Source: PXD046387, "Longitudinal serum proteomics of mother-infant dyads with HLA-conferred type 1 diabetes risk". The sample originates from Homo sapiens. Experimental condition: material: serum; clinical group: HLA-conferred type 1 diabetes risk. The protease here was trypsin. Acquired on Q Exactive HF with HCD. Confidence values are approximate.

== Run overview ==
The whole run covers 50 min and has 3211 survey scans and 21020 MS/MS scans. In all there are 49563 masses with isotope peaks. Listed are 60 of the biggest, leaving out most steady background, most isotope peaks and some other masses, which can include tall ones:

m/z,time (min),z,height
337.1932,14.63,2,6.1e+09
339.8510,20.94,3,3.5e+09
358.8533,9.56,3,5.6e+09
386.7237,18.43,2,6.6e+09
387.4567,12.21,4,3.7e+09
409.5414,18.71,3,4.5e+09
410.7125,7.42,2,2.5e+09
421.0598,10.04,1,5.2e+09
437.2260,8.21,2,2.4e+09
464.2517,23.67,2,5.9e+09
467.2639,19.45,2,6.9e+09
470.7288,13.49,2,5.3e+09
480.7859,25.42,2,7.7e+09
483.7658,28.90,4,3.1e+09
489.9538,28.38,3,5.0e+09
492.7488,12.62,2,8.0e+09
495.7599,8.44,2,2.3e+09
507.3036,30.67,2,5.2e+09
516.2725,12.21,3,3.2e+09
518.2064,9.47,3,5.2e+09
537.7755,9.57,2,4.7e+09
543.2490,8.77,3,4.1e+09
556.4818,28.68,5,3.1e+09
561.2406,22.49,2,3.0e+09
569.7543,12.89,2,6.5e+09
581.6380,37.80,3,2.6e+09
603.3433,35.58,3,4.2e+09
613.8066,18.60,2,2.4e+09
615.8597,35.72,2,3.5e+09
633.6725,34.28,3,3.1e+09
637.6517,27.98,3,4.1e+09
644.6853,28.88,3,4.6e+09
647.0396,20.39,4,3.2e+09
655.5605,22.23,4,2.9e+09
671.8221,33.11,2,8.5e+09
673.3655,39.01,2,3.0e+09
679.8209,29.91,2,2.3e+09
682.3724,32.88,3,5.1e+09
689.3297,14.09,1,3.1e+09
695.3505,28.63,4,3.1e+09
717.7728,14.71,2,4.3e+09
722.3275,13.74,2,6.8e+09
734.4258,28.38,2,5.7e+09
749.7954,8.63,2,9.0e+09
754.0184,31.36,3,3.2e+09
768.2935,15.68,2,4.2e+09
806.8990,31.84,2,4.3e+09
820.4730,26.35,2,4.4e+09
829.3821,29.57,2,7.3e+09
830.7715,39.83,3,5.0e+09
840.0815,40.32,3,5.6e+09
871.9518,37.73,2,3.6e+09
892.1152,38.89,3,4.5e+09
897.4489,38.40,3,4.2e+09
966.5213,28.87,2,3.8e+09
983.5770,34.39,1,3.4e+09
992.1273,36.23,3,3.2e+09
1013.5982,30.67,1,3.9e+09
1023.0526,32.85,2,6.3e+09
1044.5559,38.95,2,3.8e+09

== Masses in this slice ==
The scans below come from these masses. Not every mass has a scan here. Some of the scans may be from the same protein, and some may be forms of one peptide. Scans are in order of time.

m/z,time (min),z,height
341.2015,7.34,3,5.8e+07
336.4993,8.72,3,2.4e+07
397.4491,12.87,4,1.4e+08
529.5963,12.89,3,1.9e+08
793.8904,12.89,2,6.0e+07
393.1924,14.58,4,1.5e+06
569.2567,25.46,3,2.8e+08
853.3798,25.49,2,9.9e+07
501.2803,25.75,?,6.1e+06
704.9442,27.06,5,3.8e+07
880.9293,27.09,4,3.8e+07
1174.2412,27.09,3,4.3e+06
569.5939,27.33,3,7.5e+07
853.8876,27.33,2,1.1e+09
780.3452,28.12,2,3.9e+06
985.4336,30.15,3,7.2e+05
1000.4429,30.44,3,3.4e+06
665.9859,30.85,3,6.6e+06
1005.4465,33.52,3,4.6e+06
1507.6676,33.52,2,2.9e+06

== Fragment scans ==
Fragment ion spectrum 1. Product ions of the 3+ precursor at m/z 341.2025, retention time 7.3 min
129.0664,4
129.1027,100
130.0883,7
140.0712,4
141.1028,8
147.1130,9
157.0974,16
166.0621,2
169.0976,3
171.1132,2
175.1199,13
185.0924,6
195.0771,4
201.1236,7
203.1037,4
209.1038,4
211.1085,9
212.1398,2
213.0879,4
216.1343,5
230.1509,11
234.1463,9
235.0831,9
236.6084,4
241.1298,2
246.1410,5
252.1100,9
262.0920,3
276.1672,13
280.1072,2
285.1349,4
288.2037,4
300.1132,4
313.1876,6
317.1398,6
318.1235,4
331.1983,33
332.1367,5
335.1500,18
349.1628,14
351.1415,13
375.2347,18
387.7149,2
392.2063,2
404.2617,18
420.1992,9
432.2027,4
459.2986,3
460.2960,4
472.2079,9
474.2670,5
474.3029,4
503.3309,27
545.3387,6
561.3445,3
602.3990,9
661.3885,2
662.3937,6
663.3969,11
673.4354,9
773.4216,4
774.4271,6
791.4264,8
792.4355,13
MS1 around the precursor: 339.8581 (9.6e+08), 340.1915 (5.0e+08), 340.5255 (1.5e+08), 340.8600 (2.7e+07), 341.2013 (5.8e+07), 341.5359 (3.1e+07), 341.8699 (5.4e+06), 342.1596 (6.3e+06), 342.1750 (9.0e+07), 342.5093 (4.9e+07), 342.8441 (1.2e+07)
Interpretation: PNHAVVTRK
Match probability: 0.99
Fragment ions: y1-H2O 129.10; y1-NH3 130.09; y1 147.11; b2-NH3 195.08; b3-NH3 332.14; b3 349.16; a4 392.21; y3 404.26; b4 420.20; y4 503.33; y5 602.40; y6 673.44

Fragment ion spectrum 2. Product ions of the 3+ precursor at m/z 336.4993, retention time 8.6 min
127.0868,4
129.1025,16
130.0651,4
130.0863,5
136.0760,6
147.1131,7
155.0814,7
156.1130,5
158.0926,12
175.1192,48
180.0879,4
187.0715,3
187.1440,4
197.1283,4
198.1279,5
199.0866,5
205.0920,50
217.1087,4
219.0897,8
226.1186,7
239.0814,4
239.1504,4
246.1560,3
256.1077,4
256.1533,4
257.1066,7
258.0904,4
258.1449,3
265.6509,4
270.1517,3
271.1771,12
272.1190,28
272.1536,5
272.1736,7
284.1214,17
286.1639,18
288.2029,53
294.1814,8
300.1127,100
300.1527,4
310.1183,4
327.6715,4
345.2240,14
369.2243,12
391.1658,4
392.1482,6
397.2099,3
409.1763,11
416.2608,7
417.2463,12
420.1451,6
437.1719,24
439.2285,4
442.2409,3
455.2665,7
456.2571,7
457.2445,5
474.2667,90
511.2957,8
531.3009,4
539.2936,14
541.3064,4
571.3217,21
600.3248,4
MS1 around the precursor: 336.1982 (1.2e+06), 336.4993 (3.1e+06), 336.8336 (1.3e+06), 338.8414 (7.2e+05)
Interpretation: C(+39.99)RHPGELR
Match probability: 0.75
Fragment ions: int(PG-CO) 127.09; int(PG) 155.08; y1-NH3 158.09; y1 175.12; int(GE) 187.07; b3^2 219.09; y2-NH3 271.18; a2 272.12; y5^2 286.16; y2 288.20; b2 300.11; int(PGEL) 397.21; a3 409.18; y3 417.25; b3-NH3 420.15; b3 437.17; y4-H2O 456.26; y4-NH3 457.24; y4 474.27; y5 571.32

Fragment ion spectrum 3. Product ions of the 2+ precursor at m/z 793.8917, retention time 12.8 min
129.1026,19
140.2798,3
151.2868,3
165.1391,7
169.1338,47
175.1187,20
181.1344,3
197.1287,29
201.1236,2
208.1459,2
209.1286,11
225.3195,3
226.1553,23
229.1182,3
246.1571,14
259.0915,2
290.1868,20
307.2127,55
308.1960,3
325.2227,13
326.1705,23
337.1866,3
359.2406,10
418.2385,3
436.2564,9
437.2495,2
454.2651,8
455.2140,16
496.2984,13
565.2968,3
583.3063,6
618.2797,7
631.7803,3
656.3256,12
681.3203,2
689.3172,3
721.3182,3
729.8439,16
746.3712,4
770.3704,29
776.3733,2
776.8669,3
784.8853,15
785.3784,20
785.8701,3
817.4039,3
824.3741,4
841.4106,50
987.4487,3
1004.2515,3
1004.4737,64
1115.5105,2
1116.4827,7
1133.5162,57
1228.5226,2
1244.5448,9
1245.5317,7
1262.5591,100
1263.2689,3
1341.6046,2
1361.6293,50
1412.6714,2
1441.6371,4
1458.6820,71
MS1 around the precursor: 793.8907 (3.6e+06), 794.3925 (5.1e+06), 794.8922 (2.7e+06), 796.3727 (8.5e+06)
Interpretation: KPVEEYANC(+57.02)HLAR
Match probability: 0.99
Fragment ions: int(PV-CO) 169.13; y1 175.12; int(PV) 197.13; int(VE-CO) 201.12; b2-H2O 208.15; b2-NH3 209.13; b2 226.16; int(VE) 229.12; y2 246.16; int(EE) 259.09; b3-H2O 307.21; b3-NH3 308.20; b3 325.22; int(PVE) 326.17; y3 359.24; b4-H2O 436.26; b4 454.27; int(PVEE) 455.21; y4 496.30; b5-H2O 565.30; b5 583.31; int(PVEEY) 618.28; y10^2 631.78; y5 656.33; y11^2 681.32; int(PVEEYA) 689.32; y12^2 729.84; b6 746.37; y6 770.37; p-H2O^2 784.89; p-NH3^2 785.38; b7 817.40; y7-NH3 824.37; y7 841.41; y8-NH3 987.45; y8 1004.47; y9-H2O 1115.51; y9-NH3 1116.48; y9 1133.52; y10-H2O 1244.54; y10-NH3 1245.53; y10 1262.56; y11 1361.63; b12 1412.67; y12-NH3 1441.64; y12 1458.68

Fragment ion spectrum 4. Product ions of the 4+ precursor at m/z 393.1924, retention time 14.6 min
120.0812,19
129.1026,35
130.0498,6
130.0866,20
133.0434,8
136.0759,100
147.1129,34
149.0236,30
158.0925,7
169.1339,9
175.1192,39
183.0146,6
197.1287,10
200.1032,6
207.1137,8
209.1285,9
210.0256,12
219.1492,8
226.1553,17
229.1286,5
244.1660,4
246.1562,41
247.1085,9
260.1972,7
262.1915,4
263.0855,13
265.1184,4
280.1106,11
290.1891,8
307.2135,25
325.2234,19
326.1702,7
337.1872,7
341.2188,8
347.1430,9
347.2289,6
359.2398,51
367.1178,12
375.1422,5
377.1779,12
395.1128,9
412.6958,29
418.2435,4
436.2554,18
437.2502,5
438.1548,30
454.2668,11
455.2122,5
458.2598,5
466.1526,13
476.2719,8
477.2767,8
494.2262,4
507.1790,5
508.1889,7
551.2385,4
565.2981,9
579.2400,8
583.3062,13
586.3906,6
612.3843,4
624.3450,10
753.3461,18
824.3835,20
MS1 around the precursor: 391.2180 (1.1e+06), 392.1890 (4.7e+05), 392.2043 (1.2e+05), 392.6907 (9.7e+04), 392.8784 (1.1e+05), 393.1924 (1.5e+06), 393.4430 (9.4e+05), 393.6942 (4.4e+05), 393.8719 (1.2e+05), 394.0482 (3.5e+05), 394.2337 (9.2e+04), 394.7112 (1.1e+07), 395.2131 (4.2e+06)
Against scan 3, the neutral mass is about 17.03 Da lighter. Shared peaks include scan 3's b2, b3, b4, b5, y1, y2 and y3. Shifted by that mass: scan 3's y6 to 753.35, y7 to 824.38.
Interpretation: KPVEEYAN(-17.03)C(+57.02)HLAR
Match probability: 0.75
Fragment ions: C(cam) immonium 133.04; Y immonium 136.08; y1-NH3 158.09; int(PV-CO) 169.13; y1 175.12; int(PV) 197.13; b2-NH3 209.13; b2 226.16; y2-NH3 229.13; y2 246.16; b3-H2O 307.21; b3 325.22; int(PVE) 326.17; y3 359.24; y6^2 377.18; int(N(-17.03)C(+57.02)H) 395.11; y7^2 412.70; b4-H2O 436.26; b4 454.27; int(PVEE) 455.21; int(AN(-17.03)C(+57.02)H) 466.15; y8^2 494.23; b5-H2O 565.30; b5 583.31; y6 753.35; y7 824.38

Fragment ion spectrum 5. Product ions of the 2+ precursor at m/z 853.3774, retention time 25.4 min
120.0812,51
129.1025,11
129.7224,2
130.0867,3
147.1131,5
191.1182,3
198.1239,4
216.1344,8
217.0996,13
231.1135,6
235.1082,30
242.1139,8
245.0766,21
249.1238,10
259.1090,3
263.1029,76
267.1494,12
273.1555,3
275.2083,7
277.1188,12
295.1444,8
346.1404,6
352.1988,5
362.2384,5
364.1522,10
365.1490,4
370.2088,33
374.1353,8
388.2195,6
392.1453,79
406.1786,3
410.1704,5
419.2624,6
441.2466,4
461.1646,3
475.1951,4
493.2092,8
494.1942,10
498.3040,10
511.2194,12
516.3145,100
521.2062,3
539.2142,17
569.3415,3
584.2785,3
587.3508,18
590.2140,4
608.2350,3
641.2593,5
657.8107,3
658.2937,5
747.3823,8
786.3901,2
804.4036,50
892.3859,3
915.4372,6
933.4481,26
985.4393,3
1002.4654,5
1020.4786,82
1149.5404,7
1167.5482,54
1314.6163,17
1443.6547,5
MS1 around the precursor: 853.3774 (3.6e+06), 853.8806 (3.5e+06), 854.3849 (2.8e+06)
Interpretation: FDEFFSEGC(+57.02)APGSKK
Match probability: 0.99
Fragment ions: F immonium 120.08; y1-H2O 129.10; y1-NH3 130.09; y1 147.11; int(SK-H2O) 198.12; int(SK) 216.13; a2 235.11; int(PGS) 242.11; int(DE) 245.08; int(EF-CO) 249.12; int(EF-H2O) 259.11; b2 263.10; int(FF-CO) 267.15; int(GSK) 273.16; y2 275.21; int(EF) 277.12; int(FF) 295.14; y3 362.24; a3 364.15; int(PGSK) 370.21; b3-H2O 374.14; b3 392.15; y4 419.26; y5-H2O 498.30; a4 511.22; y5 516.31; b4-H2O 521.21; b4 539.21; y6-H2O 569.34; y11^2 584.28; y6 587.35; y12^2 657.81; y7 747.38; y8-H2O 786.39; y8 804.40; y9-H2O 915.44; y9 933.45; y10-H2O 1002.47; y10 1020.48; y11-H2O 1149.54; y11 1167.55; y12 1314.62; y13 1443.65

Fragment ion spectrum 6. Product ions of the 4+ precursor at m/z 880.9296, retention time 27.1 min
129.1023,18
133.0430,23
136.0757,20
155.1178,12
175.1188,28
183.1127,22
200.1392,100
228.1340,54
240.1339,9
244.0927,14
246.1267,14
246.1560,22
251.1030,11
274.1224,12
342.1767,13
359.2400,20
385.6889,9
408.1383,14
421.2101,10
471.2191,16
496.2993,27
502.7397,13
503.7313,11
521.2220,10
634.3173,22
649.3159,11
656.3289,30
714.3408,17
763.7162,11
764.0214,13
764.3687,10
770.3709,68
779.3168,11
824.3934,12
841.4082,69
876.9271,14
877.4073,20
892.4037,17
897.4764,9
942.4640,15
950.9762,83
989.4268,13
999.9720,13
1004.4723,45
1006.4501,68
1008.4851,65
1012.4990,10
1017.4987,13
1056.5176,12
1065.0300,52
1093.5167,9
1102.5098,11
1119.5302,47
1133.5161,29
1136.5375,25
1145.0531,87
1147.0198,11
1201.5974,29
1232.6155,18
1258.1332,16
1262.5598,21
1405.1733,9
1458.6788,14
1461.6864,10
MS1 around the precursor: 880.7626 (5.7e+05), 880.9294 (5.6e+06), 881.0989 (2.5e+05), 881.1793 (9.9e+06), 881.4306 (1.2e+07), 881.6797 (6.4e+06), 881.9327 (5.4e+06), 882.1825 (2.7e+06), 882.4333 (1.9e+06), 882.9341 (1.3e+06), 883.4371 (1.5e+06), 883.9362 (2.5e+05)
Against scan 3, this peptide measures about 1933.92 Da heavier. Recurring here: scan 3's y4, y5, y6, y7, y8, y9, y10 and y12.
Interpretation: NLNEKDYELLC(+57.02)LDGTRKPVEEYANC(+57.02)HLAR
Match probability: 0.99
Fragment ions: C(cam) immonium 133.04; Y immonium 136.08; y1 175.12; a2 200.14; b2 228.13; int(NE) 244.09; int(LC(+57.02)-CO) 246.13; y2 246.16; int(LC(+57.02)) 274.12; b3 342.18; y3 359.24; y6^2 385.69; int(DYE) 408.14; y7^2 421.21; b4 471.22; y4 496.30; y8^2 502.74; b8^2 503.73; int(DYEL) 521.22; y16^3 634.32; y5 656.33; b6 714.34; y6 770.37; y7 841.41; b7 877.41; y16-NH3^2 942.46; y16^2 950.98; b8-NH3 989.43; y17-NH3^2 999.97; y8 1004.47; b8 1006.45; y17^2 1008.49; y25^3 1017.50; y18-NH3^2 1056.52; y18^2 1065.03; b9-NH3 1102.51; b9 1119.53; y9 1133.52; y19-NH3^2 1136.54; y19^2 1145.05; y20^2 1201.60; b10 1232.62; y21^2 1258.13; y10 1262.56; y12 1458.68; y24^2 1461.69

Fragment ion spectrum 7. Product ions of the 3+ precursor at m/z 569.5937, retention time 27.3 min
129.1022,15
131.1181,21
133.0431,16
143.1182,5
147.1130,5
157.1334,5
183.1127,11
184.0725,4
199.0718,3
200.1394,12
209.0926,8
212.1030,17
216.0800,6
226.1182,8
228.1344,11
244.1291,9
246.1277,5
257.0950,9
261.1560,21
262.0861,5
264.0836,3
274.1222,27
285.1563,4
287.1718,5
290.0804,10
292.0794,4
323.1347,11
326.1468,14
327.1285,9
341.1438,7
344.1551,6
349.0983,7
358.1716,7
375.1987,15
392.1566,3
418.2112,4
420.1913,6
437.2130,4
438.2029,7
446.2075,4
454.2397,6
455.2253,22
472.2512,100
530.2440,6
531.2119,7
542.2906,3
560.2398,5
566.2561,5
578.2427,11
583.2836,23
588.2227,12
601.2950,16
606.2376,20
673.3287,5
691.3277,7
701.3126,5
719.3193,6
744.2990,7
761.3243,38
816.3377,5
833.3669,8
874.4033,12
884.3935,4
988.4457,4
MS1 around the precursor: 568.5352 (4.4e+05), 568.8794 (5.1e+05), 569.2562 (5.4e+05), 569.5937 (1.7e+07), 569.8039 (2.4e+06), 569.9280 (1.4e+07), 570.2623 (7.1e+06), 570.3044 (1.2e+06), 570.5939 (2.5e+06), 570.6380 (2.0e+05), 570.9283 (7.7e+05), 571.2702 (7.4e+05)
Interpretation: LC(+57.02)MGSGLNLC(+57.02)EPNNK
Match probability: 0.99
Fragment ions: y1-H2O 129.10; C(cam) immonium 133.04; y1 147.11; int(LN-CO) 200.14; int(PN) 212.10; int(LN) 228.13; y2-NH3 244.13; a2 246.13; y2 261.16; int(C(+57.02)E-CO) 262.09; int(C(+57.02)M-CO) 264.08; b2 274.12; int(GLN) 285.16; int(C(+57.02)E) 290.08; int(C(+57.02)M) 292.08; int(EPN-H2O) 323.13; int(PNN) 326.15; int(EPN) 341.14; int(C(+57.02)MG) 349.10; y3-NH3 358.17; y3 375.20; y4-H2O 454.24; y4-NH3 455.23; y4 472.25; a6 578.24; y5-H2O 583.28; b6-H2O 588.22; y5 601.30; b6 606.24; a7 691.33; b7-H2O 701.31; b7 719.32; y6-NH3 744.30; y6 761.32; b8-NH3 816.34; b8 833.37; y7 874.40; y8 988.45

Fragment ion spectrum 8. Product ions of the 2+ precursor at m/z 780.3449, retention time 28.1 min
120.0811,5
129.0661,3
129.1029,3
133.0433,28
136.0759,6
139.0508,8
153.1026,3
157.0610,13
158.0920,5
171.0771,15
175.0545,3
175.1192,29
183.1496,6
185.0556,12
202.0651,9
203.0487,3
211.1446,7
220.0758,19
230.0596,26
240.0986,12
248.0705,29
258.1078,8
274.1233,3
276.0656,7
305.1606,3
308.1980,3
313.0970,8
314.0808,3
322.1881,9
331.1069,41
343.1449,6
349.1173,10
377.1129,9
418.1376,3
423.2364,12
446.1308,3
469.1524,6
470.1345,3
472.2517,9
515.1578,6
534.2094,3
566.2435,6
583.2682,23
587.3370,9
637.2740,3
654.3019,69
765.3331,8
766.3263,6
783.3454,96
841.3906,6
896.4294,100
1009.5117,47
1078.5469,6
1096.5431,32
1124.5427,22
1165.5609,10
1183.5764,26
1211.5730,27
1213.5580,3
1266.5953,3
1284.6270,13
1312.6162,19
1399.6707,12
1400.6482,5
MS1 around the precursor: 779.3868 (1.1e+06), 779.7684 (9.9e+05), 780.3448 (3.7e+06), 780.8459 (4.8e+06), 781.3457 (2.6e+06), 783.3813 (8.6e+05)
Interpretation: unidentified

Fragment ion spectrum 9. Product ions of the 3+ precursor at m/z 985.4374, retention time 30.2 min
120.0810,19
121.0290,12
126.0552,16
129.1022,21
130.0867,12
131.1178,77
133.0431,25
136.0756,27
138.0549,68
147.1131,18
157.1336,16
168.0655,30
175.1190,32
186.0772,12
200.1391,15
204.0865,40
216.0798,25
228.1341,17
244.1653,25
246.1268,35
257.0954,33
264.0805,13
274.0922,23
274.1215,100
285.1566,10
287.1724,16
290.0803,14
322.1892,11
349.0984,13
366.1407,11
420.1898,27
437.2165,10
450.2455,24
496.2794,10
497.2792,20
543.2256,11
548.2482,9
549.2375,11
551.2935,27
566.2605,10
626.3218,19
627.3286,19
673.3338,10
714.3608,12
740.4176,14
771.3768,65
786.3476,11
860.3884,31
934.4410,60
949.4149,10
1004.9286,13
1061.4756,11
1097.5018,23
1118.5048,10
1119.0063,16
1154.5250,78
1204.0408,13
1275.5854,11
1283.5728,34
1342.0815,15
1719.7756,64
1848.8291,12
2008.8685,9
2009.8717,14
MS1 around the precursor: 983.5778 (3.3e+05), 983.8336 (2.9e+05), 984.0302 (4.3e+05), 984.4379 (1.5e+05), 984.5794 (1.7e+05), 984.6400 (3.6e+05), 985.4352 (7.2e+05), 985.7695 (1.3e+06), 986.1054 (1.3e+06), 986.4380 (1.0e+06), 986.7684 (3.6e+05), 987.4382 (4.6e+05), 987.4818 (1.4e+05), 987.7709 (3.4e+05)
Interpretation: LC(+57.02)MGSGLNLC(+57.02)EPN(-17.03)NKEGYYGYTGAFR
Match probability: 0.35
Other candidates: LC(+57.02)MGSGLNLC(+57.02)EPNN(-17.03)KEGYYGYTGAFR (prob. 0.35)
The doubt is over which residue is modified.
Fragment ions for the first candidate: F immonium 120.08; C(cam) immonium 133.04; Y immonium 136.08; y1 175.12; int(LN-CO) 200.14; int(LN) 228.13; a2 246.13; b2 274.12; int(GLN) 285.16; int(C(+57.02)E) 290.08; y2 322.19; int(C(+57.02)MG) 349.10; int(PN(-17.03)NK) 437.22; y4 450.25; y5 551.29; int(PN(-17.03)NKE) 566.26; y6 714.36; y7 771.38; y15^2 860.39; y8 934.44; y17^2 1004.93; y18^2 1061.48; y9 1097.50; y19^2 1118.50; y19^2 isotope 1119.01; y10 1154.53; y23^2 1275.59; y11 1283.57; y15 1719.78; y16 1848.83; y17 2008.87; y17 isotope 2009.87

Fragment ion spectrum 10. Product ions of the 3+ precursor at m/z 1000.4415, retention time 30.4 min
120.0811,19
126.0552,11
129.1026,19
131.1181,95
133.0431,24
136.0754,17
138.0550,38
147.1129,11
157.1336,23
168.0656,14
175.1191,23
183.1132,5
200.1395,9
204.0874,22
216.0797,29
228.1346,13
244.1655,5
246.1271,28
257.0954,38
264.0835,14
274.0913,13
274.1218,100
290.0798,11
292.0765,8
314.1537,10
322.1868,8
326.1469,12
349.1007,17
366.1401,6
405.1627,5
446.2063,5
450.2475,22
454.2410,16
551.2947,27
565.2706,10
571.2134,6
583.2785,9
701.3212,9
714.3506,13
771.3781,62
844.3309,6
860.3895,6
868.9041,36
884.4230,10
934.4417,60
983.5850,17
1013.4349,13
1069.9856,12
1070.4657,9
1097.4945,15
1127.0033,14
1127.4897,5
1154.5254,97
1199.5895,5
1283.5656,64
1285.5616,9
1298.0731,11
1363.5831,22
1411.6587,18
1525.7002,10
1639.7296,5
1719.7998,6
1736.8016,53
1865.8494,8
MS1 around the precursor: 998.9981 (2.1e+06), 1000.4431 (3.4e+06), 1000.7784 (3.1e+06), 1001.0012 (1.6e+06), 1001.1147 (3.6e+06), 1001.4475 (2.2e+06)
Interpretation: LC(+57.02)MGS(+27.99)GLNLC(+57.02)EPNNKEGYYGYTGAFR
Match probability: 0.85
Fragment ions: F immonium 120.08; C(cam) immonium 133.04; Y immonium 136.08; y1 175.12; int(LN-CO) 200.14; int(LN) 228.13; a2 246.13; int(C(+57.02)M-CO) 264.08; b2 274.12; int(C(+57.02)E) 290.08; int(C(+57.02)M) 292.08; y2 322.19; int(PNN) 326.15; int(C(+57.02)MG) 349.10; b3 405.16; y4 450.25; int(PNNK) 454.24; y5 551.29; int(PNNKE) 583.28; y6 714.35; y7 771.38; b8-NH3 844.33; y15-NH3^2 860.39; y15^2 868.90; y8 934.44; y17^2 1013.43; y18^2 1069.99; y9 1097.49; y19^2 1127.00; y10 1154.53; y11 1283.57; y23^2 1298.07; y24^2 1363.58; y12 1411.66; y13 1525.70; y14 1639.73; y15-NH3 1719.80; y15 1736.80; y16 1865.85

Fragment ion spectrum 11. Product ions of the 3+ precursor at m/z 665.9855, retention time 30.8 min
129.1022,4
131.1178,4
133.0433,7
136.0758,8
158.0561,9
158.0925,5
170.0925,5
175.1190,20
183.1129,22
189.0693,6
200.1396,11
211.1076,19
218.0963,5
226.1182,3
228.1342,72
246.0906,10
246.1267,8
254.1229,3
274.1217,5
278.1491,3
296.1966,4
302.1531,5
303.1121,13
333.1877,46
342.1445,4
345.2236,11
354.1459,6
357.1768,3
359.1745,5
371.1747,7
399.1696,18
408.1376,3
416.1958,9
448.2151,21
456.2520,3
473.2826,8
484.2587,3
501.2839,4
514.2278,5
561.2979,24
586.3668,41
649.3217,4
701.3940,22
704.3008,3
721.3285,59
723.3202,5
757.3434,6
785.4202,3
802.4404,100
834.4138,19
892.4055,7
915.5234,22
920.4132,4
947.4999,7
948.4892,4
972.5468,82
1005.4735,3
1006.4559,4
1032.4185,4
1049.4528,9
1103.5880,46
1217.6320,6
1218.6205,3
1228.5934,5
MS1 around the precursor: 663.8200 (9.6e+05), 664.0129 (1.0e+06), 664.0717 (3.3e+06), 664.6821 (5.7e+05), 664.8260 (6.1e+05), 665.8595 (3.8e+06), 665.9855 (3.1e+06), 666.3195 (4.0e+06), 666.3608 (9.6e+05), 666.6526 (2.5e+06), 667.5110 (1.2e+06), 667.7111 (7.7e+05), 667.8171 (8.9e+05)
Interpretation: (+43.01)-NLNEKDYELLC(+57.02)LDGTR
Match probability: 0.40
Other candidates: NLNEK(+43.01)DYELLC(+57.02)LDGTR (prob. 0.15)
The doubt is over which residue is modified.
Fragment ions for the first candidate: C(cam) immonium 133.04; Y immonium 136.08; b1 158.06; y1-NH3 158.09; y1 175.12; y3 333.19; int(LNE) 357.18; int(DYE) 408.14; y4 448.22; b4 514.23; y5 561.30; y6-NH3 704.30; y6 721.33; b6 757.34; y7 834.41; b7 920.41; y8 947.50; b8-NH3 1032.42; b8 1049.45

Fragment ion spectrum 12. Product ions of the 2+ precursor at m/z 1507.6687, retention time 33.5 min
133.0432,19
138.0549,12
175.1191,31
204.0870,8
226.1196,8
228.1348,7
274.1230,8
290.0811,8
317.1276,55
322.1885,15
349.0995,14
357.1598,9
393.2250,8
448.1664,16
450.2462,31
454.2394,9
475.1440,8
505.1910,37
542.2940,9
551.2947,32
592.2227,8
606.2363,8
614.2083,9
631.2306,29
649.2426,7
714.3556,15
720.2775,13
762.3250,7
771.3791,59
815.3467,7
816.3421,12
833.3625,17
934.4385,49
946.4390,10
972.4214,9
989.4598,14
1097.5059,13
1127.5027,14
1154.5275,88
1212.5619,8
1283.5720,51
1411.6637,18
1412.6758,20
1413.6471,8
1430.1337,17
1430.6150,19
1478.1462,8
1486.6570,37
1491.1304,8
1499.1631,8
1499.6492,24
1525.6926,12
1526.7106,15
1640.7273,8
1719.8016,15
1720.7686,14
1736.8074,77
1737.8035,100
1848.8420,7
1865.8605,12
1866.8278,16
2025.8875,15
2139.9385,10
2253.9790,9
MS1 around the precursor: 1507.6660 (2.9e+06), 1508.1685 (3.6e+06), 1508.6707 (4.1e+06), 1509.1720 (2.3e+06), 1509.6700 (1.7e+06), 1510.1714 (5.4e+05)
Relative to scan 10, the neutral mass is about 15.02 Da heavier. Recurring here: that scan's y8, y9, y10, y11, y12, y13, y15 and y16.
Interpretation: (+43.01)-LC(+57.02)MGSGLNLC(+57.02)EPNNKEGYYGYTGAFR
Match probability: 0.90
Fragment ions: C(cam) immonium 133.04; y1 175.12; int(LN) 228.13; int(LC(+57.02)) 274.12; int(C(+57.02)E) 290.08; b2 317.13; y2 322.19; int(C(+57.02)MG) 349.10; y3 393.23; b3 448.17; y4 450.25; int(PNNK) 454.24; b4 505.19; y5 551.29; b5 592.22; b6-H2O 631.23; b6 649.24; y6 714.36; b7 762.33; y7 771.38; y8 934.44; b9-NH3 972.42; b9 989.46; y9 1097.51; y10 1154.53; y11 1283.57; y12 1411.66; y12 isotope 1412.68; p-NH3^2 1499.16; y13 1525.69; y15 1736.81; y15 isotope 1737.80; y16 1865.86; y17 2025.89

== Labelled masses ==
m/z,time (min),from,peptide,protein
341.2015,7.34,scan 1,PNHAVVTRK,TF
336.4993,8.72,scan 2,C(+39.99)RHPGELR (uncertain),"C4BPA, if the peptide is right"
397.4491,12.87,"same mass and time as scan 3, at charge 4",KPVEEYANC(+57.02)HLAR,TF
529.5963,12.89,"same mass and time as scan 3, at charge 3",KPVEEYANC(+57.02)HLAR,TF
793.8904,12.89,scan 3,KPVEEYANC(+57.02)HLAR,TF
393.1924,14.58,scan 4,KPVEEYAN(-17.03)C(+57.02)HLAR (uncertain),"TF, if the peptide is right"
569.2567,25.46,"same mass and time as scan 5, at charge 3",FDEFFSEGC(+57.02)APGSKK,TF
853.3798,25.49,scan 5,FDEFFSEGC(+57.02)APGSKK,TF
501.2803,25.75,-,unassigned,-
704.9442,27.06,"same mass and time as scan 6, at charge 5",NLNEKDYELLC(+57.02)LDGTRKPVEEYANC(+57.02)HLAR,TF
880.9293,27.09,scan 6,NLNEKDYELLC(+57.02)LDGTRKPVEEYANC(+57.02)HLAR,TF
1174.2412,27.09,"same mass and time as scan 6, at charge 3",NLNEKDYELLC(+57.02)LDGTRKPVEEYANC(+57.02)HLAR,TF
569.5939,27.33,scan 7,LC(+57.02)MGSGLNLC(+57.02)EPNNK,TF
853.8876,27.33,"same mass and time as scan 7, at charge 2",LC(+57.02)MGSGLNLC(+57.02)EPNNK,TF
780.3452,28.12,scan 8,unassigned,-
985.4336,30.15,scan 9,LC(+57.02)MGSGLNLC(+57.02)EPN(-17.03)NKEGYYGYTGAFR (only a guess),"TF, if the peptide is right"
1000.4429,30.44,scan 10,LC(+57.02)MGS(+27.99)GLNLC(+57.02)EPNNKEGYYGYTGAFR,TF
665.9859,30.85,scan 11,(+43.01)-NLNEKDYELLC(+57.02)LDGTR (only a guess),"TF, if the peptide is right"
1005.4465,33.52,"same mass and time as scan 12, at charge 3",(+43.01)-LC(+57.02)MGSGLNLC(+57.02)EPNNKEGYYGYTGAFR,TF
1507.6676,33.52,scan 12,(+43.01)-LC(+57.02)MGSGLNLC(+57.02)EPNNKEGYYGYTGAFR,TF

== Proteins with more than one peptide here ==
- Scans 1, 3, 5, 6, 7, 10 and 12: 6 peptides of Serotransferrin (TF, P02787). These scans cover residues 495-509, 516-541, 572-600 and 602-610 of its 698 residues. Scans 4, 9 and 11 may belong here too.